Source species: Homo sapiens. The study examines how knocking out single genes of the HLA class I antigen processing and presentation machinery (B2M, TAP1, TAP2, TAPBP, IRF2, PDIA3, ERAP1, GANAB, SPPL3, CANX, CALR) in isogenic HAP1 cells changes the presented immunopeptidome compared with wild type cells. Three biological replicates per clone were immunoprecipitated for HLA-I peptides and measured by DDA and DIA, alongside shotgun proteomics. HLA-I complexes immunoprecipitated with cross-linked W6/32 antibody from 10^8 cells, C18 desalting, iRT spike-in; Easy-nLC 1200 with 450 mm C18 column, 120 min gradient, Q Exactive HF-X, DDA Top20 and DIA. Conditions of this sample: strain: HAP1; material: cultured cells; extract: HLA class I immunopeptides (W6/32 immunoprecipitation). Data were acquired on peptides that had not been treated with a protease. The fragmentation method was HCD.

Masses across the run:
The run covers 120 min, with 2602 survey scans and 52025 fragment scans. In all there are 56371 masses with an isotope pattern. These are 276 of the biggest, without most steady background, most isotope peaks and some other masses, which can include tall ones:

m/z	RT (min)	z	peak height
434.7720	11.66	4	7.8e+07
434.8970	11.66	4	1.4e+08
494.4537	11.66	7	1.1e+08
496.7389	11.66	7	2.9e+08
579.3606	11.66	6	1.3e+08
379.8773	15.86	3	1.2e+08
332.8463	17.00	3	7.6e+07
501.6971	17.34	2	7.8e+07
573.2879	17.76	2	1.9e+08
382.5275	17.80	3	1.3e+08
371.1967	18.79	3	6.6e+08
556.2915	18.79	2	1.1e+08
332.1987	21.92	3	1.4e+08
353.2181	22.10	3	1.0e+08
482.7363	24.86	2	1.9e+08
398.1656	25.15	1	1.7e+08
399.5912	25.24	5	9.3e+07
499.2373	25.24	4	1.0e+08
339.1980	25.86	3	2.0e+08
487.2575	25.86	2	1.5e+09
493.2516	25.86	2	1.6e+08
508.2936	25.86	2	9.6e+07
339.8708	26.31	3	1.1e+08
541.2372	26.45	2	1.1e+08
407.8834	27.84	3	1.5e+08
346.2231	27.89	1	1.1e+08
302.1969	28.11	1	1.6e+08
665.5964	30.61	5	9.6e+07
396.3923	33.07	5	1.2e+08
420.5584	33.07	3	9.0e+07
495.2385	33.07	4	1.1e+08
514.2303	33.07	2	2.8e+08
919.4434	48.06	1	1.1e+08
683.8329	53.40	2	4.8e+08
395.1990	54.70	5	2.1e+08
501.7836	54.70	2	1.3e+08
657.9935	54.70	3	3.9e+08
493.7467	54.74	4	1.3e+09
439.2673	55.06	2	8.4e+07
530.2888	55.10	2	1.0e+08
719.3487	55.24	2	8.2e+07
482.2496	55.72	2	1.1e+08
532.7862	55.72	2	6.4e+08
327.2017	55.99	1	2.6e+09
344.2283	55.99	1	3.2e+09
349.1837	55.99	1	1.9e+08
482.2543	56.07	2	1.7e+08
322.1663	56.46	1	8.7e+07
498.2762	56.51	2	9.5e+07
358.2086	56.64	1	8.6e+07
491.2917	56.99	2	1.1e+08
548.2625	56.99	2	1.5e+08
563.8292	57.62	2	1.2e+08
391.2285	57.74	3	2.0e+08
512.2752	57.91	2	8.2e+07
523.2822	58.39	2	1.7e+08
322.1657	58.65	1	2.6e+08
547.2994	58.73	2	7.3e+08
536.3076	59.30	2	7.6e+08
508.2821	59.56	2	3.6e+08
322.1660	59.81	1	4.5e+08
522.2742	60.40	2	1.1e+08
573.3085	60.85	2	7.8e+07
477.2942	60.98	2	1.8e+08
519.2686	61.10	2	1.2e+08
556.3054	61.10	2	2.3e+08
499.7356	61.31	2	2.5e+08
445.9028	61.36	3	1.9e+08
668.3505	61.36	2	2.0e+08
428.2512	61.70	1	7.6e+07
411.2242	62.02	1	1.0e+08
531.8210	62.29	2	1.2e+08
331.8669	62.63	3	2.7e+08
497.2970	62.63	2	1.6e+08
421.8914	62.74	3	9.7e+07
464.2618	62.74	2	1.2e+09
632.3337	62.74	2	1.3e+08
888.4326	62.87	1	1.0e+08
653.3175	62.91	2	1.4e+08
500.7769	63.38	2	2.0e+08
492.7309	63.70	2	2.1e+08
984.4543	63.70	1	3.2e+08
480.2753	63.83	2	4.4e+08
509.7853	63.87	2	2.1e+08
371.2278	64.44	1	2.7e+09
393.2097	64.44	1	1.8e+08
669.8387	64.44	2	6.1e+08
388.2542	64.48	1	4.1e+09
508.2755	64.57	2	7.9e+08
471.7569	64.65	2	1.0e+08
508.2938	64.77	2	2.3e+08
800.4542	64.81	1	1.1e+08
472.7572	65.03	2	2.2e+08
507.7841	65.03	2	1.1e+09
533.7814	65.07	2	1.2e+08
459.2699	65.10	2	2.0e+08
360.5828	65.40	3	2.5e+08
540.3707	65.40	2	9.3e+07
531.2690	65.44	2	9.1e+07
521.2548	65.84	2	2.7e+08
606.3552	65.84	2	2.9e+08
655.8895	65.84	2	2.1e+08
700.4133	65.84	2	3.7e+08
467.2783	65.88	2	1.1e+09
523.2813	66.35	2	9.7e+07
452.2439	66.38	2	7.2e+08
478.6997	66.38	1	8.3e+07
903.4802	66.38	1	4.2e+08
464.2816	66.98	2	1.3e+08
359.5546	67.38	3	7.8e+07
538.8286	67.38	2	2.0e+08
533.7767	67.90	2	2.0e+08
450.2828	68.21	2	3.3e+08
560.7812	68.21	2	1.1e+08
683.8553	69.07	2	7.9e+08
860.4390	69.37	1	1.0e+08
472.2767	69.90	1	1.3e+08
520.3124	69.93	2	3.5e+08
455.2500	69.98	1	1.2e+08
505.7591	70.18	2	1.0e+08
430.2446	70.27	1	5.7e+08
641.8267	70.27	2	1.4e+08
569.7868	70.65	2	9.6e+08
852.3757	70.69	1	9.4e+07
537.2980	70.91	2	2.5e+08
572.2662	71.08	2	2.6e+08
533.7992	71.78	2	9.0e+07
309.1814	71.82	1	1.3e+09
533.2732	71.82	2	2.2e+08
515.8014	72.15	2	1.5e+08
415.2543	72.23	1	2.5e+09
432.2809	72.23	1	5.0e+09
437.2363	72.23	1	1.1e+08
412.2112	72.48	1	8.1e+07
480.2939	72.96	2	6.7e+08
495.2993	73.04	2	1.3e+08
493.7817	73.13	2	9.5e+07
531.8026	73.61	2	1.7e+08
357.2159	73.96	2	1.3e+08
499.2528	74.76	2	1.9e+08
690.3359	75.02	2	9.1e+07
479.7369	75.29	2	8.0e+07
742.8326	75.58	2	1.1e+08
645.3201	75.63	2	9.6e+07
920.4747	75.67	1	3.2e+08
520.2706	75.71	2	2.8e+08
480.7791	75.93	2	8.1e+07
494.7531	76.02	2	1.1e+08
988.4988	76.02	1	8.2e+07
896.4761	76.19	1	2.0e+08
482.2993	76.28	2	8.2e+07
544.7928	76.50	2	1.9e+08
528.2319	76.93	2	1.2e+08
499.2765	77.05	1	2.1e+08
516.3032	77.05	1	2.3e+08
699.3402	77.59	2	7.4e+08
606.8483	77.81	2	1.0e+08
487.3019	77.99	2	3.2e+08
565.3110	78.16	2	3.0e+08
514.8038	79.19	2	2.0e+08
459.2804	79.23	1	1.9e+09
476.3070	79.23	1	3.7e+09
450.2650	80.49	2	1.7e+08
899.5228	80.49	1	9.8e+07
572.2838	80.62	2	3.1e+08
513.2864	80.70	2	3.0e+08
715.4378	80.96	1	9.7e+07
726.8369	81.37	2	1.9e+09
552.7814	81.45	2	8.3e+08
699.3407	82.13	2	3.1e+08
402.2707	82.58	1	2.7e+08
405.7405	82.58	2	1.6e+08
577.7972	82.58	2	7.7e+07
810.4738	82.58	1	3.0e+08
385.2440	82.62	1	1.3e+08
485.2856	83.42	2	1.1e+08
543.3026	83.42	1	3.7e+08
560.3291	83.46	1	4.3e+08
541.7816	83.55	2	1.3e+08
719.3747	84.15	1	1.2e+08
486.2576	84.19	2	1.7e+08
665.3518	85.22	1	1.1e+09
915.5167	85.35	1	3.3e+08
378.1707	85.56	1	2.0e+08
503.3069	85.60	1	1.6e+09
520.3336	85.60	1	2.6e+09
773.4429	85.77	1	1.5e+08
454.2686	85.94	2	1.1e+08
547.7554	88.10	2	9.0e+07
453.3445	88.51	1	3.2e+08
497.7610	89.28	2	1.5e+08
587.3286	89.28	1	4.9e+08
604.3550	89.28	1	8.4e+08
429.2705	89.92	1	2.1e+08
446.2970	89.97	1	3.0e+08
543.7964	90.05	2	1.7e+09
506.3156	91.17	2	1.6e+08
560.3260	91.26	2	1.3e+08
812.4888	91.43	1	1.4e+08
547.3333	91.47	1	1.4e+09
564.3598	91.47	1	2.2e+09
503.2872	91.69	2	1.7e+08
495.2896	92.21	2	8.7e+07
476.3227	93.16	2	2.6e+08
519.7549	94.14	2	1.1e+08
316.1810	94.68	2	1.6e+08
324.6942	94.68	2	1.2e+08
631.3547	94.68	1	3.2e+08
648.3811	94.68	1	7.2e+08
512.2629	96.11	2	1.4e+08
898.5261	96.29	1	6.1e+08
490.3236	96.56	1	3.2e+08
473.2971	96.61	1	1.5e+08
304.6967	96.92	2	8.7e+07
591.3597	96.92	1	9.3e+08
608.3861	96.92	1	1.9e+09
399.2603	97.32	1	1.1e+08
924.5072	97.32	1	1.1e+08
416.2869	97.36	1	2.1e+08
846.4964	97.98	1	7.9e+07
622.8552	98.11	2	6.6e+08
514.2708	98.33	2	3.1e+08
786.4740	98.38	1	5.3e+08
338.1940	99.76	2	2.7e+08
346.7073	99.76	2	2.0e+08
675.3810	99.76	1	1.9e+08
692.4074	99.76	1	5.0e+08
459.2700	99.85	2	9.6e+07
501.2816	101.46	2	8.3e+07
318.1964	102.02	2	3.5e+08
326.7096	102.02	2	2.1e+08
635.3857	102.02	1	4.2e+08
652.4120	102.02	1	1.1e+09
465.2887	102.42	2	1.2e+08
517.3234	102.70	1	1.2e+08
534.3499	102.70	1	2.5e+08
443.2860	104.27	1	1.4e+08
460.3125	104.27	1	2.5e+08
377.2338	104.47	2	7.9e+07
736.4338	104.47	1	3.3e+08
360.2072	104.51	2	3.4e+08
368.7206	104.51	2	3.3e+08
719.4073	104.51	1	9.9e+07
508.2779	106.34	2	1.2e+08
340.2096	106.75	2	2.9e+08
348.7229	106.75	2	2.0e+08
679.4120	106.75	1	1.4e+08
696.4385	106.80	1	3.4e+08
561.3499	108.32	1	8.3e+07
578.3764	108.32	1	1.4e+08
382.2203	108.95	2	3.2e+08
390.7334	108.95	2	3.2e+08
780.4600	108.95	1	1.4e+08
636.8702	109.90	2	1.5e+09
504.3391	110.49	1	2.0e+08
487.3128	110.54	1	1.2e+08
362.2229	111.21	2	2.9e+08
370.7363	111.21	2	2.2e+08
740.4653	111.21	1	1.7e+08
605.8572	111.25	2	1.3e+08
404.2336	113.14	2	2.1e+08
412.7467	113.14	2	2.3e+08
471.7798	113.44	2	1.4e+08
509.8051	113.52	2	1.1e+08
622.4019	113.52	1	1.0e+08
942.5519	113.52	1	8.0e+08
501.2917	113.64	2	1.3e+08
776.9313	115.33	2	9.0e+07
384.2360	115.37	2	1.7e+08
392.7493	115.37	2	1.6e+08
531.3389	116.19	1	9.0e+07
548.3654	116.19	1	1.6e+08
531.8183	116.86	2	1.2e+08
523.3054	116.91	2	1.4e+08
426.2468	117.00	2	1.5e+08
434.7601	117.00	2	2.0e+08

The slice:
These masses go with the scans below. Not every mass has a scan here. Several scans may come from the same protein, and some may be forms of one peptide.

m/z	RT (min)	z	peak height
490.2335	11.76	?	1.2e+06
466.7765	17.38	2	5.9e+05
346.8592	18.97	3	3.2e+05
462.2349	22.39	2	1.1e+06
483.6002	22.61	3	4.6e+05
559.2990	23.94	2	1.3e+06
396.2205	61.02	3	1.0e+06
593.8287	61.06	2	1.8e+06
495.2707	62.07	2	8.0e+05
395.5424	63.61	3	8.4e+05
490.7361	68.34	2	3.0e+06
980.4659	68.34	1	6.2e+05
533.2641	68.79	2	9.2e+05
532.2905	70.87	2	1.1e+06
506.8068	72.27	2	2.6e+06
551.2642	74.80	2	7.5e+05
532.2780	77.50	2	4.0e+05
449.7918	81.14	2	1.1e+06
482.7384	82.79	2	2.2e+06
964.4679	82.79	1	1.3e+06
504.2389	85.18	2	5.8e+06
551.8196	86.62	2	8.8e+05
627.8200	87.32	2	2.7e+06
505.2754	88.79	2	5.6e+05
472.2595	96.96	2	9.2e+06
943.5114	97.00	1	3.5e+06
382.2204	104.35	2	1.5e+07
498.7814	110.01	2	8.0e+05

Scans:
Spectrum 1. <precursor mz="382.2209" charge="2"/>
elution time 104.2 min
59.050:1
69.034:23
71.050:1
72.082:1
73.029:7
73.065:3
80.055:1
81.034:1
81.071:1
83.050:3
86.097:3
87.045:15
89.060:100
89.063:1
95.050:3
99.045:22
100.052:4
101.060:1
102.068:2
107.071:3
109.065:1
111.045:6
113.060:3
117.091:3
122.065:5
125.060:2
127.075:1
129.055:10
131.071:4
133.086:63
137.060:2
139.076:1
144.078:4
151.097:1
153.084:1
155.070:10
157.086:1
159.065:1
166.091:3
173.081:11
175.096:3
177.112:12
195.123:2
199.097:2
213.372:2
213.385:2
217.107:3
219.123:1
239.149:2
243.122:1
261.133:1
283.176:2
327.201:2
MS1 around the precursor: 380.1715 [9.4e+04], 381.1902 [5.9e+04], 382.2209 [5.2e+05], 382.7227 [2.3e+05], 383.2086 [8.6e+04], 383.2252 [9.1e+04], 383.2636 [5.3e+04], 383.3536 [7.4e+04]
Match: no reliable match

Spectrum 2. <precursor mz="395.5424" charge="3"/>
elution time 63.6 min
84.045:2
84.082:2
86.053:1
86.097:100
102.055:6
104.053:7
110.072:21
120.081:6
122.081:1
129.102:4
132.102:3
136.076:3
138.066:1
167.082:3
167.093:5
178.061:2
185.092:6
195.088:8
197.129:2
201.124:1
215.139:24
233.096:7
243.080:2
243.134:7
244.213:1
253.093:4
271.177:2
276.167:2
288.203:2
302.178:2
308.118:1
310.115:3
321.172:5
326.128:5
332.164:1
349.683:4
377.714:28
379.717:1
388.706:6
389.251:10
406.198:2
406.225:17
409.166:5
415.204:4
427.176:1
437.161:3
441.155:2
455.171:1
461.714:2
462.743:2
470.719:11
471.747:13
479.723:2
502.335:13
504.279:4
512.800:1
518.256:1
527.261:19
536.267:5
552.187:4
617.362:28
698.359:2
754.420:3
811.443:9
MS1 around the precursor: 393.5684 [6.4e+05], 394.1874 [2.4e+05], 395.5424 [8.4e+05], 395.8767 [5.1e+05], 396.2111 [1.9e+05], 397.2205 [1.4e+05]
Match: LEMGHDITRL (confident)
Peaks accounted for: 132.102: y1 +L | 288.203: y2 +R | 389.251: y3 +T | 502.335: y4 +I | 617.362: y5 +D | 754.420: y6 +H | 377.714: y6^2+ | 811.443: y7 +G | 406.225: y7^2+ | 471.747: y8^2+ +M | 536.267: y9^2+ +E | 243.134: b2 +LE | 527.261: b9^2+ | 271.177: y2-NH3 | 462.743: y8-H2O^2+ | 518.256: b9-H2O^2+ | 215.139: a2 | 167.093: int(GH-CO) | 195.088: int(GH) | 253.093: int(HD) | 310.115: int(GHD) | 326.128: int(MGH) | 441.155: int(MGHD) | 455.171: int(EMGH) | 84.045: imm E-H2O | 86.097: imm L/I | 102.055: imm E | 104.053: imm M | 110.072: imm H

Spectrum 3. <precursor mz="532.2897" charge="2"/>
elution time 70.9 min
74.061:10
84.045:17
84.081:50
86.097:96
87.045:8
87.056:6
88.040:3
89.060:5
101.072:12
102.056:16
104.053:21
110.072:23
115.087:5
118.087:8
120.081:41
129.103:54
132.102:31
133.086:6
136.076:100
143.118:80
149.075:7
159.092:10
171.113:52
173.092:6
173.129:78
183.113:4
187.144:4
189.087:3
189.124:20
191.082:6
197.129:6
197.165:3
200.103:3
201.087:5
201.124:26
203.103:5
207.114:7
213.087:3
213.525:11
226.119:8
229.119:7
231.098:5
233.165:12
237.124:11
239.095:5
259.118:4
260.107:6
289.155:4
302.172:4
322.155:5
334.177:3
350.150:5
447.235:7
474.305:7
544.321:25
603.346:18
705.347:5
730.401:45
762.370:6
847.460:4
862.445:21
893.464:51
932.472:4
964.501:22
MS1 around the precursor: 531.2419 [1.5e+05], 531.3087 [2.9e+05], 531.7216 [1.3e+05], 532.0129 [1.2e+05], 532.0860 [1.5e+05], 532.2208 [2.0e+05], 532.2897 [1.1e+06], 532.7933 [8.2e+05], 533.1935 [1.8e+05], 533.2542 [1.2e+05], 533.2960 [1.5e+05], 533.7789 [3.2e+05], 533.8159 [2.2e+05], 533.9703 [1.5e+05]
Match: VAYWRQAGL (confident)
Peaks accounted for: 132.102: y1 +L | 189.124: y2 +G | 544.321: y5 +RQA | 730.401: y6 +W | 893.464: y7 +Y | 447.235: y7^2+ | 964.501: y8 +A | 171.113: b2 +VA | 334.177: b3 +Y | 932.472: b8 | 143.118: a2 | 200.103: int(QA) | 322.155: int(YW-CO) | 350.150: int(YW) | 84.045: imm Q-NH3 | 86.097: imm L/I | 101.072: imm Q | 136.076: imm Y | 159.092: imm W

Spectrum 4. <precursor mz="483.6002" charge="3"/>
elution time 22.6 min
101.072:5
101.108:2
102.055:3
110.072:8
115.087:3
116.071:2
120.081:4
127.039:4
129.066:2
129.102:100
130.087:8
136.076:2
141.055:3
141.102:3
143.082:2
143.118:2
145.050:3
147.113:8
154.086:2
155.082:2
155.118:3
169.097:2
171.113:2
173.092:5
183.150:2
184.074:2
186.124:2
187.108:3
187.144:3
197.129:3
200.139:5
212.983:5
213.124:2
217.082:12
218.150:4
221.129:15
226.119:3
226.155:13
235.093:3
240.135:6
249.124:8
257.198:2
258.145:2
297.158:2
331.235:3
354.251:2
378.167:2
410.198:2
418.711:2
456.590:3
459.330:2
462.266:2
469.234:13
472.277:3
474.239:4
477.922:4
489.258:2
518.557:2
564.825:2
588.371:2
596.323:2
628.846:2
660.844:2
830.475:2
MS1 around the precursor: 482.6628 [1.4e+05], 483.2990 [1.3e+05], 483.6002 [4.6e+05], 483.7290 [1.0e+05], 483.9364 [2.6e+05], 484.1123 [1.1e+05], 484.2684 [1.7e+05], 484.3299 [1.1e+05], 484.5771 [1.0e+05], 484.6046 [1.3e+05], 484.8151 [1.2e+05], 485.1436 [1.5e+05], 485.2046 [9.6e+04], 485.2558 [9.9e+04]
Match: KETIM[Oxidation]NQEKLAK (confident)
Peaks accounted for: 147.113: y1 +K | 218.150: y2 +A | 331.235: y3 +L | 459.330: y4 +K | 588.371: y5 +E | 830.475: y7 +NQ | 489.258: y8^2+ +M[Oxidation] | 596.323: y10^2+ +TI | 660.844: y11^2+ +E | 258.145: b2 +KE | 472.277: b4 +TI | 129.102: y1-H2O | 130.087: y1-NH3 | 200.139: y2-H2O | 628.846: y11-CH4SO^2+ | 240.135: b2-H2O | 101.108: a1 | 462.266: parent-CH4SO^3+ | 477.922: parent-NH3^3+ | 101.072: imm Q | 102.055: imm E

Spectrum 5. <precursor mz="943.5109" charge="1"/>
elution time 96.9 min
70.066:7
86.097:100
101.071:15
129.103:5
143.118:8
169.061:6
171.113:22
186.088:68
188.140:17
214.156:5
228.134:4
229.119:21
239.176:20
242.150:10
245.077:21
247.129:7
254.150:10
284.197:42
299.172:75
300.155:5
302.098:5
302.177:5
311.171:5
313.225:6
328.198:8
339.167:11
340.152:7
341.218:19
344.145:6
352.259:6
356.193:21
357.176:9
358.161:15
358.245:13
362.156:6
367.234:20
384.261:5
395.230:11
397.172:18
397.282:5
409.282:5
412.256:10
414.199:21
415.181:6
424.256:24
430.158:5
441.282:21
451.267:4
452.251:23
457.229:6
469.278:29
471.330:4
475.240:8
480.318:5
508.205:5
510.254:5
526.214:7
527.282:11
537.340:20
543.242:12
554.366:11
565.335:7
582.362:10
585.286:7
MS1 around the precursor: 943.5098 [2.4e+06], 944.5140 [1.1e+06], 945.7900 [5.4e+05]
Match: GLIGQLDEV (fairly confident)
Peaks accounted for: 247.129: y2 +EV | 362.156: y3 +D | 475.240: y4 +L | 171.113: b2 +GL | 284.197: b3 +I | 341.218: b4 +G | 469.278: b5 +Q | 582.362: b6 +L | 229.119: y2-H2O | 344.145: y3-H2O | 457.229: y4-H2O | 585.286: y5-H2O | 451.267: b5-H2O | 452.251: b5-NH3 | 565.335: b6-NH3 | 143.118: a2 | 313.225: a4 | 441.282: a5 | 554.366: a6 | 299.172: int(IGQ) | 340.152: int(LDE-H2O) | 357.176: int(QLD) | 358.161: int(LDE) | 412.256: int(LIGQ) | 414.199: int(GQLD) | 86.097: imm L/I | 101.071: imm Q

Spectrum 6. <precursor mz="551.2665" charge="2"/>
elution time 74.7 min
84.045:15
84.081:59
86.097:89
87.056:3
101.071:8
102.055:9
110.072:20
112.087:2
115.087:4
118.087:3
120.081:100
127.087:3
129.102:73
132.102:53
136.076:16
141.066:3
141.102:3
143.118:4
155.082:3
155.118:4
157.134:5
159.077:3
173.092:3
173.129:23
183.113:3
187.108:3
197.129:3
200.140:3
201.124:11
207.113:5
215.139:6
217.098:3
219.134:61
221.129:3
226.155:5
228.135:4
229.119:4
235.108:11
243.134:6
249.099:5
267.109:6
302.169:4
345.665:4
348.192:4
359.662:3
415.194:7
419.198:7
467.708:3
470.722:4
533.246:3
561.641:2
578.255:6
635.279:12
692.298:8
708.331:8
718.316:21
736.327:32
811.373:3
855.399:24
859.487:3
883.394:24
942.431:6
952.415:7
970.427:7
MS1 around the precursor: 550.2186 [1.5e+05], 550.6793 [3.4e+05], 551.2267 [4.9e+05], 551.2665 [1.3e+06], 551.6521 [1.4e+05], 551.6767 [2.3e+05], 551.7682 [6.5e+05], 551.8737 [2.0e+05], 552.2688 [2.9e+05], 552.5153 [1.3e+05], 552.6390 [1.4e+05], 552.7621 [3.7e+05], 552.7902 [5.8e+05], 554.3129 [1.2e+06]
Match: REEYGTFSL (confident)
Peaks accounted for: 132.102: y1 +L | 219.134: y2 +S | 415.194: b3 +REE | 578.255: b4 +Y | 635.279: b5 +G | 736.327: b6 +T | 883.394: b7 +F | 970.427: b8 +S | 201.124: y2-H2O | 348.192: y3-H2O | 718.316: b6-H2O | 359.662: b6-H2O^2+ | 952.415: b8-H2O | 708.331: a6 | 855.399: a7 | 942.431: a8 | 141.066: int(GT-H2O) | 159.077: int(GT) | 207.113: int(FS-CO) | 217.098: int(FS-H2O) | 235.108: int(FS) | 84.045: imm E-H2O | 86.097: imm L/I | 102.055: imm E | 112.087: imm R-NH3 | 120.081: imm F | 136.076: imm Y

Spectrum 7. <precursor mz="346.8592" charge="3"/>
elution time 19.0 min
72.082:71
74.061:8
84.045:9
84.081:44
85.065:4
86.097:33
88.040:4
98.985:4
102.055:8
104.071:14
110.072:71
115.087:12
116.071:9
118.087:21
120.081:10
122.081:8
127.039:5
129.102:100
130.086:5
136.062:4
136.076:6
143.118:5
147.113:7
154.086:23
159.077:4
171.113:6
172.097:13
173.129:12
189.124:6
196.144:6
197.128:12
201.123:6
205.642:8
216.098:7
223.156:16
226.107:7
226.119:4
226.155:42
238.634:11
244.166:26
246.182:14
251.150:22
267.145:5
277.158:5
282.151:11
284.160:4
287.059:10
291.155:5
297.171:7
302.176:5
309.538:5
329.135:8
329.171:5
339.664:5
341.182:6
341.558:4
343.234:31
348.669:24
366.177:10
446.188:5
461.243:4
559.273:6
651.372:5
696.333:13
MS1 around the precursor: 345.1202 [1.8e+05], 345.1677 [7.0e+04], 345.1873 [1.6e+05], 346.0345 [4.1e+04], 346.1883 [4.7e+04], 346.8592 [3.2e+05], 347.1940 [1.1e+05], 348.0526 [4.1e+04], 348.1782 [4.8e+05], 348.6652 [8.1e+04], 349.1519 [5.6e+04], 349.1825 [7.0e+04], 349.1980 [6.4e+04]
Match: HLDKSDPKV (confident)
Peaks accounted for: 118.087: y1 +V | 246.182: y2 +K | 343.234: y3 +P | 251.150: b2 +HL | 366.177: b3 +D | 291.155: b5^2+ +KS | 696.333: b6 +D | 348.669: b6^2+ | 461.243: b8^2+ +PK | 238.634: b4-H2O^2+ | 282.151: b5-H2O^2+ | 339.664: b6-H2O^2+ | 223.156: a2 | 341.182: parent-NH3^3+ | 226.155: int(PK) | 446.188: int(DKSD) | 72.082: imm V | 84.081: imm K-NH3 | 86.097: imm L/I | 88.040: imm D | 110.072: imm H

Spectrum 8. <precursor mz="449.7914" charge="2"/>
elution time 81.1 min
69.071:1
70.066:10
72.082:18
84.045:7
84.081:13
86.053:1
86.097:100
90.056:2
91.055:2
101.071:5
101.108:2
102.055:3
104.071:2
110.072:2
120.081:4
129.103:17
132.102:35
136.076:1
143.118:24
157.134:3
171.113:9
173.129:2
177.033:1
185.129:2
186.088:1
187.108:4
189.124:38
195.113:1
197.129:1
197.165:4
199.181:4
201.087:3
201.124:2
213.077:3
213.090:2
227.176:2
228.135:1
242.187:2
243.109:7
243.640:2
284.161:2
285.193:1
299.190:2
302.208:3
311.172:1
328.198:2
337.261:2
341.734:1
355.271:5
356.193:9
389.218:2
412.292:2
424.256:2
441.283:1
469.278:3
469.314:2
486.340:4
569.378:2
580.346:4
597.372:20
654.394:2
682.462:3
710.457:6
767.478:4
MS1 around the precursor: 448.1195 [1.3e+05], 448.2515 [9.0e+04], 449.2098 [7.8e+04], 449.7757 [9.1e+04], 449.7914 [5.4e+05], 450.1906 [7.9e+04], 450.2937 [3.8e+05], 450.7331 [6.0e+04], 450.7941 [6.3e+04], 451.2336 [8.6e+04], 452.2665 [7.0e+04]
Match: KLLGGQIGL (confident)
Peaks accounted for: 132.102: y1 +L | 189.124: y2 +G | 302.208: y3 +I | 242.187: b2 +KL | 355.271: b3 +L | 412.292: b4 +G | 469.314: b5 +G | 597.372: b6 +Q | 299.190: b6^2+ | 710.457: b7 +I | 767.478: b8 +G | 171.113: y2-H2O | 337.261: b3-H2O | 580.346: b6-NH3 | 101.108: a1 | 569.378: a6 | 682.462: a7 | 186.088: int(GQ) | 199.181: int(LL-CO) | 227.176: int(LL) | 228.135: int(LGG) | 243.109: int(GGQ) | 356.193: int(LGGQ) | 84.045: imm Q-NH3 | 84.081: imm K-NH3 | 86.097: imm L/I | 101.071: imm Q

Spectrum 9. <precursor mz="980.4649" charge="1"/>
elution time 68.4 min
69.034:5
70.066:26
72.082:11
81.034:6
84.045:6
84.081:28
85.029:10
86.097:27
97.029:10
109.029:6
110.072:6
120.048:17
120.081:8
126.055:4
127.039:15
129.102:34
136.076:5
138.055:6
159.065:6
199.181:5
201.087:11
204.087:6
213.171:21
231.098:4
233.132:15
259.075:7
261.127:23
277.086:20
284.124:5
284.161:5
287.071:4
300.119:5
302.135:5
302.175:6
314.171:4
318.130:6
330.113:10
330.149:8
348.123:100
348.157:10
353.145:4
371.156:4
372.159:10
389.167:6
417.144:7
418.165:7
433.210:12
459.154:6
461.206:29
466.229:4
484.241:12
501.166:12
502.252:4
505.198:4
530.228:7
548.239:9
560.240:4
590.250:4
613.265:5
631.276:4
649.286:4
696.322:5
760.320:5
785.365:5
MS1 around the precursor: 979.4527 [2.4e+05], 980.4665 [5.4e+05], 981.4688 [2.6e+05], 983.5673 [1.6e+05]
Match: AEM[Oxidation]LSTEAL (confident)
Peaks accounted for: 201.087: b2 +AE | 348.123: b3 +M[Oxidation] | 461.206: b4 +L | 548.239: b5 +S | 649.286: b6 +T | 314.171: y3-H2O | 502.252: y5-H2O | 284.124: b3-CH4SO | 484.241: b5-CH4SO | 530.228: b5-H2O | 631.276: b6-H2O | 760.320: b7-H2O | 785.365: b8-CH4SO | 433.210: a4 | 300.119: int(STE-H2O) | 302.135: int(TEA) | 318.130: int(STE) | 330.149: int(M[Oxidation]LS-H2O) | 348.157: int(M[Oxidation]LS) | 389.167: int(STEA) | 84.045: imm E-H2O | 86.097: imm L/I

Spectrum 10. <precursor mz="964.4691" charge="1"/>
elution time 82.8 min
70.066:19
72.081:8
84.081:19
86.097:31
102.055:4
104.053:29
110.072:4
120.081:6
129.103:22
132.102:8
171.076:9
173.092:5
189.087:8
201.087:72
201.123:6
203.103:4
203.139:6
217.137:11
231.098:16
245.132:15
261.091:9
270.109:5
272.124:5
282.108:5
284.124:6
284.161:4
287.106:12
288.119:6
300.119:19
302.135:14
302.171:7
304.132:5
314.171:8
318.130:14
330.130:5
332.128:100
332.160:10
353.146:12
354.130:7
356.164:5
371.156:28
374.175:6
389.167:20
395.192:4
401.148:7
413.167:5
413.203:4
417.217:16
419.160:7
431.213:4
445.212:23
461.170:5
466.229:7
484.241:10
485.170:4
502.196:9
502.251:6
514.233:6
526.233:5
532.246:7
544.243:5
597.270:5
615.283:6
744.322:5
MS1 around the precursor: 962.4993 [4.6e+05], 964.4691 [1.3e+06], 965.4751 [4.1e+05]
Against scan 9, the neutral mass is about 16.00 Da lighter. Shared peaks include scan 9's b2. Moved by the same mass: scan 9's b3 to 332.128, b4 to 445.212, b5 to 532.246.
Match: AEMLSTEAL (confident)
Peaks accounted for: 132.102: y1 +L | 203.139: y2 +A | 201.087: b2 +AE | 332.128: b3 +M | 445.212: b4 +L | 532.246: b5 +S | 314.171: y3-H2O | 502.251: y5-H2O | 514.233: b5-H2O | 615.283: b6-H2O | 744.322: b7-H2O | 173.092: a2 | 304.132: a3 | 417.217: a4 | 171.076: int(ST-H2O) | 189.087: int(ST) | 201.123: int(LS) | 203.103: int(TE-CO) | 217.137: int(ML-CO) | 231.098: int(TE) | 245.132: int(ML) | 261.091: int(EM) | 284.124: int(TEA-H2O) | 284.161: int(LST-H2O) | 300.119: int(STE-H2O) | 302.135: int(TEA) | 302.171: int(LST) | 318.130: int(STE) | 356.164: int(EML-H2O) | 374.175: int(EML) | 389.167: int(STEA) | 431.213: int(LSTE) | 86.097: imm L/I | 102.055: imm E | 104.053: imm M

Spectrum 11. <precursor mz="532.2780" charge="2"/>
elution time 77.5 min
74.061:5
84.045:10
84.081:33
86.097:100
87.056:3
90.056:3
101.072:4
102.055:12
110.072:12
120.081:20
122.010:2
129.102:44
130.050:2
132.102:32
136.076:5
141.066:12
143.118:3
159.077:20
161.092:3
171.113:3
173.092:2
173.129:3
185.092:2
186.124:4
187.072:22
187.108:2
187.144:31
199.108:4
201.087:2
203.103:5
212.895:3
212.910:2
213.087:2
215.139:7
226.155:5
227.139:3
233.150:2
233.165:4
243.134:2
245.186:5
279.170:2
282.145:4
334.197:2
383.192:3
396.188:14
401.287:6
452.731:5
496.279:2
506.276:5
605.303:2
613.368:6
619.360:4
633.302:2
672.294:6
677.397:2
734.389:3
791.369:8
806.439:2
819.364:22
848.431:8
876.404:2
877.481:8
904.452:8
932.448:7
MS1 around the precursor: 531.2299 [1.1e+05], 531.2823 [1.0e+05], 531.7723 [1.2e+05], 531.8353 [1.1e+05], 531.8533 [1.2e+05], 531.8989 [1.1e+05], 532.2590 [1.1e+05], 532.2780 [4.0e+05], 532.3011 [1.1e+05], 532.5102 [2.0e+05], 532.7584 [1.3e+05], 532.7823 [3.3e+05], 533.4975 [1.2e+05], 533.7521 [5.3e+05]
Match: GEAEREFIL (confident)
Peaks accounted for: 132.102: y1 +L | 245.186: y2 +I | 677.397: y5 +REF | 806.439: y6 +E | 877.481: y7 +A | 187.072: b2 +GE | 672.294: b6 | 819.364: b7 +F | 932.448: b8 +I | 159.077: a2 | 791.369: a7 | 904.452: a8 | 173.092: int(EA-CO) | 201.087: int(EA) | 84.045: imm E-H2O | 86.097: imm L/I | 102.055: imm E | 120.081: imm F

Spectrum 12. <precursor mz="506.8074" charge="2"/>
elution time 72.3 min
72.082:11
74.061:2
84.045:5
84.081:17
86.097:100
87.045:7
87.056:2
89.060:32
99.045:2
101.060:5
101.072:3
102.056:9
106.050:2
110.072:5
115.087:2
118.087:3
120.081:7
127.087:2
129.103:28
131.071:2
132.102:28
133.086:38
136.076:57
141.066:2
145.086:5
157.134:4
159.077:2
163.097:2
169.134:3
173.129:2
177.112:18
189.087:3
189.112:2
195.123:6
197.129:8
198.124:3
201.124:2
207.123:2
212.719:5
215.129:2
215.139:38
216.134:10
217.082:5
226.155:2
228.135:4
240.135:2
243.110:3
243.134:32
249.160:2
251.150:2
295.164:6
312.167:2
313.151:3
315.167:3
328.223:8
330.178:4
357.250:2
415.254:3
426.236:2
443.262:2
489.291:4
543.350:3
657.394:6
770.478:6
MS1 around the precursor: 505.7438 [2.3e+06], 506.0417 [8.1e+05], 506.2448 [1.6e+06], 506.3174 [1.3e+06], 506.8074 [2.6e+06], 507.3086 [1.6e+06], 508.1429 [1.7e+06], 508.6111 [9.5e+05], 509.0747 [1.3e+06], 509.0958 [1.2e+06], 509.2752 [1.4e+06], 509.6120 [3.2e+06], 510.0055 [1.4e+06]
Match: LEINSKPVL (confident)
Peaks accounted for: 132.102: y1 +L | 328.223: y3 +PV | 543.350: y5 +SK | 657.394: y6 +N | 770.478: y7 +I | 243.134: b2 +LE | 215.139: a2 | 312.167: int(NSK-H2O) | 315.167: int(INS) | 330.178: int(NSK) | 443.262: int(INSK) | 72.082: imm V | 84.045: imm E-H2O | 84.081: imm K-NH3 | 86.097: imm L/I | 87.056: imm N | 102.056: imm E

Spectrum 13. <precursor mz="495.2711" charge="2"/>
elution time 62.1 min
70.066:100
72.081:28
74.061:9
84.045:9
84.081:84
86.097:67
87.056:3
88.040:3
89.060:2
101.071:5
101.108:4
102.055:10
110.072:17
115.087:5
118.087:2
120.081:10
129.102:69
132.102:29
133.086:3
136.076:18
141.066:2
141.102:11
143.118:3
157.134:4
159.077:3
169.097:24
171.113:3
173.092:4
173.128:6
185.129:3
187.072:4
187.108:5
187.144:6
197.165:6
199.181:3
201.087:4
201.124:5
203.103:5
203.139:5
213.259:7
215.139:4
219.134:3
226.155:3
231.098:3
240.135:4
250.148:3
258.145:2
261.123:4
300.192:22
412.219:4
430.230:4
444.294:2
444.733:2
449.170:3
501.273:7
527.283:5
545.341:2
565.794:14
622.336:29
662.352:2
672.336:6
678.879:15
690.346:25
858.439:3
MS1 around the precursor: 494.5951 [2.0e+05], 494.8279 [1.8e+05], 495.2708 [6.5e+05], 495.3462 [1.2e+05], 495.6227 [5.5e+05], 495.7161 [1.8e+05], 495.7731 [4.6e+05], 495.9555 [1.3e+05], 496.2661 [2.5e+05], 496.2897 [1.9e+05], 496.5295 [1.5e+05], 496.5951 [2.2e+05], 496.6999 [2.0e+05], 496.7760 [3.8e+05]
Match: KEATPYPAL (confident)
Peaks accounted for: 132.102: y1 +L | 203.139: y2 +A | 300.192: y3 +P | 258.145: b2 +KE | 430.230: b4 +AT | 527.283: b5 +P | 690.346: b6 +Y | 858.439: b8 +PA | 185.129: y2-H2O | 240.135: b2-H2O | 412.219: b4-H2O | 672.336: b6-H2O | 101.108: a1 | 662.352: a6 | 70.066: imm P | 74.061: imm T | 84.045: imm E-H2O | 84.081: imm K-NH3 | 86.097: imm L/I | 102.055: imm E | 136.076: imm Y

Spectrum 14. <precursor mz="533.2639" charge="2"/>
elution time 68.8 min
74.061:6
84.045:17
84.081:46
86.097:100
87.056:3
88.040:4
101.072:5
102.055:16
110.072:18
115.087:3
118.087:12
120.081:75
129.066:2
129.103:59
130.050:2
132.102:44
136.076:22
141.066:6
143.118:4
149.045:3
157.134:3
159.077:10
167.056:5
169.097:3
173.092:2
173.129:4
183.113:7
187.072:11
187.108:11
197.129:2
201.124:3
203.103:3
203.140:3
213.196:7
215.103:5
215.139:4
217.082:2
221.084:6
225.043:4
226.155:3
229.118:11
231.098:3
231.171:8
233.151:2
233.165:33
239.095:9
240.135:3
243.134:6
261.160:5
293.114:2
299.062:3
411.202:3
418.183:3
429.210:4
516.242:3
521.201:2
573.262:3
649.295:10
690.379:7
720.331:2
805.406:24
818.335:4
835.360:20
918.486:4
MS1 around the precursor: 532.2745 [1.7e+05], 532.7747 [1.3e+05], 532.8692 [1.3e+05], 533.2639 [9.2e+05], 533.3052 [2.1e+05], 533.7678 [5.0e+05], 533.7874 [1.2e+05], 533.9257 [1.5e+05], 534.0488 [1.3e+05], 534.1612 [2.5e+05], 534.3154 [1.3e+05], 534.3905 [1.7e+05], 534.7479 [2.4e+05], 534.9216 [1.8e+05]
Match: GEKNSGFDVL (confident)
Peaks accounted for: 132.102: y1 +L | 231.171: y2 +V | 187.072: b2 +GE | 429.210: b4 +KN | 516.242: b5 +S | 573.262: b6 +G | 720.331: b7 +F | 835.360: b8 +D | 418.183: b8^2+ | 411.202: b4-H2O | 818.335: b8-NH3 | 159.077: a2 | 187.108: int(DV-CO) | 215.103: int(DV) | 84.045: imm E-H2O | 84.081: imm K-NH3 | 86.097: imm L/I | 87.056: imm N | 88.040: imm D | 102.055: imm E | 120.081: imm F

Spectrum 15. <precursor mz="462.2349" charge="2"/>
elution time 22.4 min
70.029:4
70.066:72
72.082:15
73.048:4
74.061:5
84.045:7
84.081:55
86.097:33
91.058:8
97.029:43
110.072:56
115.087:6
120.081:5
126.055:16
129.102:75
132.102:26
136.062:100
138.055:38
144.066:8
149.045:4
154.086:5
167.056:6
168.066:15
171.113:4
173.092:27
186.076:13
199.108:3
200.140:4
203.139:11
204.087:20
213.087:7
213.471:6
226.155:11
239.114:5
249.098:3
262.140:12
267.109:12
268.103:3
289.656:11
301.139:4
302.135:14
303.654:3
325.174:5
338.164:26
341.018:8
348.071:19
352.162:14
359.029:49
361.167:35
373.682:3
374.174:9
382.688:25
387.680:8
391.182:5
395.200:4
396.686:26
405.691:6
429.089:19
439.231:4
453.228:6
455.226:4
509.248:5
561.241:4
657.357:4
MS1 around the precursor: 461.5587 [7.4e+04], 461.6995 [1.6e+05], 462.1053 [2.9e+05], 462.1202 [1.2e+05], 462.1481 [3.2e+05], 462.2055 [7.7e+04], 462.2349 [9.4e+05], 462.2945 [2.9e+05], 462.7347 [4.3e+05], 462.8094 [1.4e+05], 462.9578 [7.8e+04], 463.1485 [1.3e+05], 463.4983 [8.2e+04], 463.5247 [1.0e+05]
Match: HEKGGPDAL (confident)
Peaks accounted for: 132.102: y1 +L | 203.139: y2 +A | 657.357: y7 | 267.109: b2 +HE | 395.200: b3 +K | 509.248: b5 +GG | 303.654: b6^2+ +P | 361.167: b7^2+ +D | 396.686: b8^2+ +A | 249.098: b2-H2O | 352.162: b7-H2O^2+ | 387.680: b8-H2O^2+ | 239.114: a2 | 453.228: parent-H2O^2+ | 70.066: imm P | 84.045: imm E-H2O | 84.081: imm K-NH3 | 86.097: imm L/I | 110.072: imm H

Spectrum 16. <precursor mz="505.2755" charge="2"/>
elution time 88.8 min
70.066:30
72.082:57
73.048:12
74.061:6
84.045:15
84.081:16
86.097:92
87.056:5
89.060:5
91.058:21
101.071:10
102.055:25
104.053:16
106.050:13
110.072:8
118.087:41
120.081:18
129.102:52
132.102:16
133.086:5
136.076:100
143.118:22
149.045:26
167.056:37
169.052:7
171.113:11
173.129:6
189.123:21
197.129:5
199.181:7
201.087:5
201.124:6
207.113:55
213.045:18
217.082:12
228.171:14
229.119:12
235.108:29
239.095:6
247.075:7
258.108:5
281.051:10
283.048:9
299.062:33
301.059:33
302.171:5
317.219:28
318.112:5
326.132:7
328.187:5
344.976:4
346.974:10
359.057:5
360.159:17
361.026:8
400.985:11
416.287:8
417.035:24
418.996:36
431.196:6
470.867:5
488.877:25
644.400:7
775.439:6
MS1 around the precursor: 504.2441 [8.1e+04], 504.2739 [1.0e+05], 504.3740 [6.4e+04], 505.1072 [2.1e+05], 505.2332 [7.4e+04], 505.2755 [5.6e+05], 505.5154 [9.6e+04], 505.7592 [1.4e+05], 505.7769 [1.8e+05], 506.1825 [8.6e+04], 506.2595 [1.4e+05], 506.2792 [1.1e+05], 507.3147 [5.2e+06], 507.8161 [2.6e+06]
Match: YAMDIVKGL (confident)
Peaks accounted for: 132.102: y1 +L | 189.123: y2 +G | 317.219: y3 +K | 416.287: y4 +V | 644.400: y6 +DI | 775.439: y7 +M | 235.108: b2 +YA | 171.113: y2-H2O | 207.113: a2 | 318.112: int(AMD) | 328.187: int(DIV) | 360.159: int(MDI) | 431.196: int(AMDI) | 72.082: imm V | 84.081: imm K-NH3 | 86.097: imm L/I | 104.053: imm M | 136.076: imm Y

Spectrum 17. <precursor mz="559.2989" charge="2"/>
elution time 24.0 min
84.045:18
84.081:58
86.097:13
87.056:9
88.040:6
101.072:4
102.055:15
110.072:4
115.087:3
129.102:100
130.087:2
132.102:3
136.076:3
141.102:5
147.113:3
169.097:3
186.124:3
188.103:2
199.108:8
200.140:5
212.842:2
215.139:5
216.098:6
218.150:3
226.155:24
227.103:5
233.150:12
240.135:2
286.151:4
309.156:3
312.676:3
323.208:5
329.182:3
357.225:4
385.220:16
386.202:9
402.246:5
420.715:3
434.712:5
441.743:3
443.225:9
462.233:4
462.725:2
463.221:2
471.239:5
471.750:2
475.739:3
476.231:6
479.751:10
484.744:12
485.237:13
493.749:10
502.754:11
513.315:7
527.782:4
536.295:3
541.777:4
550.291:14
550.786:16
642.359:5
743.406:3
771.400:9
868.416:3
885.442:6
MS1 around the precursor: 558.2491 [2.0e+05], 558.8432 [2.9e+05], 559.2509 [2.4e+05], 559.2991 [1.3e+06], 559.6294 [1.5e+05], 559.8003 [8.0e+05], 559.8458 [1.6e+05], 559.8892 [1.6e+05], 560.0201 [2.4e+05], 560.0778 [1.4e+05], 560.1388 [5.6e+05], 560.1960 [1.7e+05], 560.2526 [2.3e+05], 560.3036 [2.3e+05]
Match: REVKEENTL (confident)
Peaks accounted for: 132.102: y1 +L | 233.150: y2 +T | 476.231: y4 +EN | 286.151: b2 +RE | 385.220: b3 +V | 513.315: b4 +K | 642.359: b5 +E | 771.400: b6 +E | 386.202: b6^2+ | 885.442: b7 +N | 443.225: b7^2+ | 493.749: b8^2+ +T | 215.139: y2-H2O | 329.182: y3-H2O | 312.676: b5-H2O^2+ | 868.416: b7-NH3 | 434.712: b7-NH3^2+ | 484.744: b8-H2O^2+ | 485.237: b8-NH3^2+ | 357.225: a3 | 743.406: a6 | 550.291: parent-H2O^2+ | 550.786: parent-NH3^2+ | 84.045: imm E-H2O | 84.081: imm K-NH3 | 86.097: imm L/I | 87.056: imm N | 102.055: imm E

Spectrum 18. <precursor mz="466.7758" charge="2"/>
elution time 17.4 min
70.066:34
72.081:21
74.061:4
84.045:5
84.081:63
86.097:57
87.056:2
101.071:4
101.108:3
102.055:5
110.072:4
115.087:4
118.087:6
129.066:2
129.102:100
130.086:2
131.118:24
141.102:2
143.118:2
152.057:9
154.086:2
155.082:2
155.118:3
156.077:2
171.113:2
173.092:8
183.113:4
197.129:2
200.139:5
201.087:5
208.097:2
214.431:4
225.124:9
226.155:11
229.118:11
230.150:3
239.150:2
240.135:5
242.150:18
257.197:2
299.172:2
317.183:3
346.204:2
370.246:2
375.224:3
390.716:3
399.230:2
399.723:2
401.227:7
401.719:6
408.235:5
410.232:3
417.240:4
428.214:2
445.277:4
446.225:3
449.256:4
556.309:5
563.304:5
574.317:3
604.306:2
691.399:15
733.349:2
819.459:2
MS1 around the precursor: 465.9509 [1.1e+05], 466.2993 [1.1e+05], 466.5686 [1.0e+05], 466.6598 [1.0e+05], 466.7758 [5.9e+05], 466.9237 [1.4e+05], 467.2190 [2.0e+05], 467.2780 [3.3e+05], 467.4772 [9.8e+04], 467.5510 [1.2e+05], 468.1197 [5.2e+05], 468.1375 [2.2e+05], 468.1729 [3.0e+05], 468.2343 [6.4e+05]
Match: LQKSTKEV (confident)
Peaks accounted for: 118.087: y1 +V | 375.224: y3 +KE | 563.304: y5 +ST | 691.399: y6 +K | 346.204: y6^2+ | 819.459: y7 +Q | 410.232: y7^2+ | 242.150: b2 +LQ | 370.246: b3 +K | 408.235: b7^2+ | 229.118: y2-H2O | 401.227: y7-H2O^2+ | 401.719: y7-NH3^2+ | 225.124: b2-NH3 | 399.230: b7-H2O^2+ | 399.723: b7-NH3^2+ | 299.172: int(KST-H2O) | 317.183: int(KST) | 445.277: int(KSTK) | 446.225: int(STKE) | 72.081: imm V | 74.061: imm T | 84.045: imm E-H2O | 84.081: imm K-NH3 | 86.097: imm L/I | 101.071: imm Q | 101.108: imm K | 102.055: imm E

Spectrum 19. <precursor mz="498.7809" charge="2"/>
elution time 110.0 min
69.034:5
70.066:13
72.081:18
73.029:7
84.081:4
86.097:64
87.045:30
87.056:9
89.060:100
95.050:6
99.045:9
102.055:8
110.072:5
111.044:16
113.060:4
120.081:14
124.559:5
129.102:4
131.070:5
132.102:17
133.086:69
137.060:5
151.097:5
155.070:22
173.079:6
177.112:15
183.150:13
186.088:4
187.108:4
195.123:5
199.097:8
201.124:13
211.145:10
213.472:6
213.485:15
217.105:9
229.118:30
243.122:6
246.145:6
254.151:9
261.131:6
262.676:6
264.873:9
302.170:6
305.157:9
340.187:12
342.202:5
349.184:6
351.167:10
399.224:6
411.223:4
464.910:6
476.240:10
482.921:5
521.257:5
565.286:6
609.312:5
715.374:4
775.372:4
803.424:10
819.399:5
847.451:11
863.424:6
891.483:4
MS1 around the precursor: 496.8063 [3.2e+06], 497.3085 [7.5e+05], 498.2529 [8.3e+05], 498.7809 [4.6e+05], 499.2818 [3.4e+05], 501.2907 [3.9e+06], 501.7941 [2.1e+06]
Match: no reliable match

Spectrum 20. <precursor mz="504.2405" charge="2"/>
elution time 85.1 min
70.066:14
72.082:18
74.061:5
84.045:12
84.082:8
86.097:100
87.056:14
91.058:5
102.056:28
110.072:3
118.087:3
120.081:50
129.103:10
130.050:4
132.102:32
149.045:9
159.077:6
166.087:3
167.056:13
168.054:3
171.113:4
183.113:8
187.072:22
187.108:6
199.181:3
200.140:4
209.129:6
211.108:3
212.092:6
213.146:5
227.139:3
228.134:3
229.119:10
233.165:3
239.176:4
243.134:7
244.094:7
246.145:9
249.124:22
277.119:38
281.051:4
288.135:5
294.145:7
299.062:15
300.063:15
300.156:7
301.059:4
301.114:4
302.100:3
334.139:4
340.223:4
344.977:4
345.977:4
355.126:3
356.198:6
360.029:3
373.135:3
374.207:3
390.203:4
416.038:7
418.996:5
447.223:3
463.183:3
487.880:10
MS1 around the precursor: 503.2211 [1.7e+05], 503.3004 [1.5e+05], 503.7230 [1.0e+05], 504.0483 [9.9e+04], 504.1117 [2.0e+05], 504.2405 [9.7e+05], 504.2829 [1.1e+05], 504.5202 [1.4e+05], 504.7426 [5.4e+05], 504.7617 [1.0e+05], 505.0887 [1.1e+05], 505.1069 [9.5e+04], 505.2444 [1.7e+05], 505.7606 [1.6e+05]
Match: FEIGEGENL (confident)
Peaks accounted for: 132.102: y1 +L | 246.145: y2 +N | 277.119: b2 +FE | 390.203: b3 +I | 447.223: b4 +G | 228.134: y2-H2O | 229.119: y2-NH3 | 249.124: a2 | 159.077: int(GE-CO) | 171.113: int(IG) | 187.072: int(GE) | 243.134: int(EI) | 244.094: int(EN) | 300.156: int(EIG) | 301.114: int(GEN) | 373.135: int(GEGE) | 84.045: imm E-H2O | 86.097: imm L/I | 87.056: imm N | 102.056: imm E | 120.081: imm F

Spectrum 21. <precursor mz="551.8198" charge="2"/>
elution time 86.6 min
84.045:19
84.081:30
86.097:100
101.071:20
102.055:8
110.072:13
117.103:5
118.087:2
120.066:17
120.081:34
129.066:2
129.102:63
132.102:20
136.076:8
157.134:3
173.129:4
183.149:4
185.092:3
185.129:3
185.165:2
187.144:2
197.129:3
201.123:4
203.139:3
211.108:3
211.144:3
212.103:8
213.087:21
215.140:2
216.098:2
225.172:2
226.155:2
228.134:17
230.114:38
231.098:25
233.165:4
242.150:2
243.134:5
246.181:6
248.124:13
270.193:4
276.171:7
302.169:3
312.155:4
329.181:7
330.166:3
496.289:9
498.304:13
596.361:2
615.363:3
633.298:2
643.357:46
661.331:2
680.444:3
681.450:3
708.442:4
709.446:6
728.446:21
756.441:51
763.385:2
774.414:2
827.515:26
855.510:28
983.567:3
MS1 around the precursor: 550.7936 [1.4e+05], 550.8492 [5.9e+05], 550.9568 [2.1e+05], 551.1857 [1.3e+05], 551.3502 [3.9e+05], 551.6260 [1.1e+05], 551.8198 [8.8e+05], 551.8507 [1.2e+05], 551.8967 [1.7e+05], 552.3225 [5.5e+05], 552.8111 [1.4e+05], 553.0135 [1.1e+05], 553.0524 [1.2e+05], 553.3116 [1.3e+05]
Match: RLPEFIVQT (confident)
Peaks accounted for: 120.066: y1 +T | 248.124: y2 +Q | 270.193: b2 +RL | 496.289: b4 +PE | 643.357: b5 +F | 756.441: b6 +I | 855.510: b7 +V | 983.567: b8 +Q | 102.055: y1-H2O | 230.114: y2-H2O | 231.098: y2-NH3 | 329.181: y3-H2O | 330.166: y3-NH3 | 615.363: a5 | 728.446: a6 | 827.515: a7 | 183.149: int(LP-CO) | 211.144: int(LP) | 228.134: int(VQ) | 84.045: imm E-H2O | 86.097: imm L/I | 101.071: imm Q | 120.081: imm F

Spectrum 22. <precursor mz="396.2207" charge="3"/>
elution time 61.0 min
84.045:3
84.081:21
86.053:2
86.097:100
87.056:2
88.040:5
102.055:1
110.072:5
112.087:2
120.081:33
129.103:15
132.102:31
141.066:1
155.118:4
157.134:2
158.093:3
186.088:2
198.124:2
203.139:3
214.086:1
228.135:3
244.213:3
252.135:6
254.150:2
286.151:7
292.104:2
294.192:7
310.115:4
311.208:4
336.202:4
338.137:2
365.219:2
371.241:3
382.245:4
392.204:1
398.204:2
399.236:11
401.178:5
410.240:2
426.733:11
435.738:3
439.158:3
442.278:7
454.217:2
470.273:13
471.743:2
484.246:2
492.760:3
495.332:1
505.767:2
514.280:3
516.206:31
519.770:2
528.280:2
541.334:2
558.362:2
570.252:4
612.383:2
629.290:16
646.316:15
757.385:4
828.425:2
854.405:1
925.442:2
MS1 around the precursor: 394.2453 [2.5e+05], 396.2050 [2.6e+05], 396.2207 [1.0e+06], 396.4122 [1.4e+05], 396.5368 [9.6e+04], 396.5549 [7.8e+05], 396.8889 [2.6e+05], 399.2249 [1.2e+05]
Match: REDDIKINAL (confident)
Peaks accounted for: 132.102: y1 +L | 203.139: y2 +A | 558.362: y5 +KIN | 286.151: b2 +RE | 401.178: b3 +D | 516.206: b4 +D | 629.290: b5 +I | 757.385: b6 +K | 435.738: b7^2+ +I | 492.760: b8^2+ +N | 528.280: b9^2+ +A | 541.334: y5-NH3 | 426.733: b7-H2O^2+ | 484.246: b8-NH3^2+ | 519.770: b9-NH3^2+ | 158.093: int(NA-CO) | 186.088: int(NA) | 228.135: int(IN) | 84.045: imm E-H2O | 84.081: imm K-NH3 | 86.097: imm L/I | 87.056: imm N | 88.040: imm D | 102.055: imm E | 112.087: imm R-NH3

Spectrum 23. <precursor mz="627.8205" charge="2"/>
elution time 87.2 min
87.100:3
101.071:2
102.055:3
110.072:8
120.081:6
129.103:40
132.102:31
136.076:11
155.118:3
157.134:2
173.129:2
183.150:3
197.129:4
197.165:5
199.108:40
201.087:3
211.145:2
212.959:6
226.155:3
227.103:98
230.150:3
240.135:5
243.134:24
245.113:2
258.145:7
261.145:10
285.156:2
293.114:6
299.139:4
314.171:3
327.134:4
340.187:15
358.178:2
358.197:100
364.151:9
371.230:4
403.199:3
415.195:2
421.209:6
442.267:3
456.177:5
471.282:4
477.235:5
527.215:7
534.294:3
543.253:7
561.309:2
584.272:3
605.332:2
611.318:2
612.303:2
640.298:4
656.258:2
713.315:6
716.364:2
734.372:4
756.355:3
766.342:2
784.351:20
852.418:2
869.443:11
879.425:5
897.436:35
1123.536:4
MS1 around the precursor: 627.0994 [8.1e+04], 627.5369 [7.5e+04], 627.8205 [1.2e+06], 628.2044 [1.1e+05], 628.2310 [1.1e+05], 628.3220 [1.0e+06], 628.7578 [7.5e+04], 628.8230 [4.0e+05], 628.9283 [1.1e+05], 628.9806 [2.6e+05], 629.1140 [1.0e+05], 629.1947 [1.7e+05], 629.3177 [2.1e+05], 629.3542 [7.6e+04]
Match: KEYYEALPEL (confident)
Peaks accounted for: 132.102: y1 +L | 261.145: y2 +E | 358.197: y3 +P | 471.282: y4 +L | 258.145: b2 +KE | 421.209: b3 +Y | 584.272: b4 +Y | 713.315: b5 +E | 784.351: b6 +A | 897.436: b7 +L | 1123.536: b9 +PE | 243.134: y2-H2O | 340.187: y3-H2O | 240.135: b2-H2O | 403.199: b3-H2O | 766.342: b6-H2O | 879.425: b7-H2O | 230.150: a2 | 756.355: a6 | 869.443: a7 | 183.150: int(LP-CO) | 199.108: int(PE-CO) | 201.087: int(EA) | 211.145: int(LP) | 227.103: int(PE) | 293.114: int(EY) | 299.139: int(YY-CO) | 314.171: int(EAL) | 327.134: int(YY) | 364.151: int(YEA) | 456.177: int(EYY) | 477.235: int(YEAL) | 527.215: int(YYEA) | 102.055: imm E | 136.076: imm Y

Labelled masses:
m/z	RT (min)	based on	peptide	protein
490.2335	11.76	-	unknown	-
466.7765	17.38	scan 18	LQKSTKEV	TRIM28
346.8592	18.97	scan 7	HLDKSDPKV	GCN1
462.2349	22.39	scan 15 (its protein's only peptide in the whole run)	HEKGGPDAL	MCF2L (rests on one peptide)
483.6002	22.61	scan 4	KETIM[Oxidation]NQEKLAK	BTF3
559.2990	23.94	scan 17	REVKEENTL	TRPC1
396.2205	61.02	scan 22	REDDIKINAL	ZDBF2
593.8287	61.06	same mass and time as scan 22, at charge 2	REDDIKINAL	ZDBF2
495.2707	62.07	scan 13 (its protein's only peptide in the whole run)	KEATPYPAL	IDE (rests on one peptide)
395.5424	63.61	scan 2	LEMGHDITRL	POLR2A
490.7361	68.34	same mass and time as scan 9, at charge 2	AEM[Oxidation]LSTEAL	RPAP1
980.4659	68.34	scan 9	AEM[Oxidation]LSTEAL	RPAP1
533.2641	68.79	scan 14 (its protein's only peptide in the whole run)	GEKNSGFDVL	FCHO2 (rests on one peptide)
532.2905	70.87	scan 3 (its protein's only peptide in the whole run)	VAYWRQAGL	ATP5F1EP2 (or a close relative) (rests on one peptide)
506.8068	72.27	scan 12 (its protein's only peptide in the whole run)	LEINSKPVL	SUFU (rests on one peptide)
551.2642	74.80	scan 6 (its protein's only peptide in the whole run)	REEYGTFSL	TMEM260 (rests on one peptide)
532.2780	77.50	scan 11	GEAEREFIL	NLN
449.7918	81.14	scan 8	KLLGGQIGL	GIPC1 (or a close relative)
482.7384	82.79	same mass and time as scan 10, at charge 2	AEMLSTEAL	RPAP1
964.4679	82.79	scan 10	AEMLSTEAL	RPAP1
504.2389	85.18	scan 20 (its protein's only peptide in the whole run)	FEIGEGENL	FKBP4 (rests on one peptide)
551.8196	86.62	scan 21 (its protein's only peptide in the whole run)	RLPEFIVQT	RTL8A (or a close relative) (rests on one peptide)
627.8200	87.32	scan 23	KEYYEALPEL	PYGL
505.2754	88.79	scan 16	YAMDIVKGL	GCN1
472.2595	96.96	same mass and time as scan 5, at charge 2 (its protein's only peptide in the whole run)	GLIGQLDEV	BAG5 (rests on one peptide)
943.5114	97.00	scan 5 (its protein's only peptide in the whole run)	GLIGQLDEV	BAG5 (rests on one peptide)
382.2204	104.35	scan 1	unknown	-
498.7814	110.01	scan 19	unknown	-

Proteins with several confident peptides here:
- Scans 7 and 16: 2 peptides of Stalled ribosome sensor GCN1 (GCN1, Q92616). These scans cover residues 295-303 and 1329-1337 of its 2671 residues.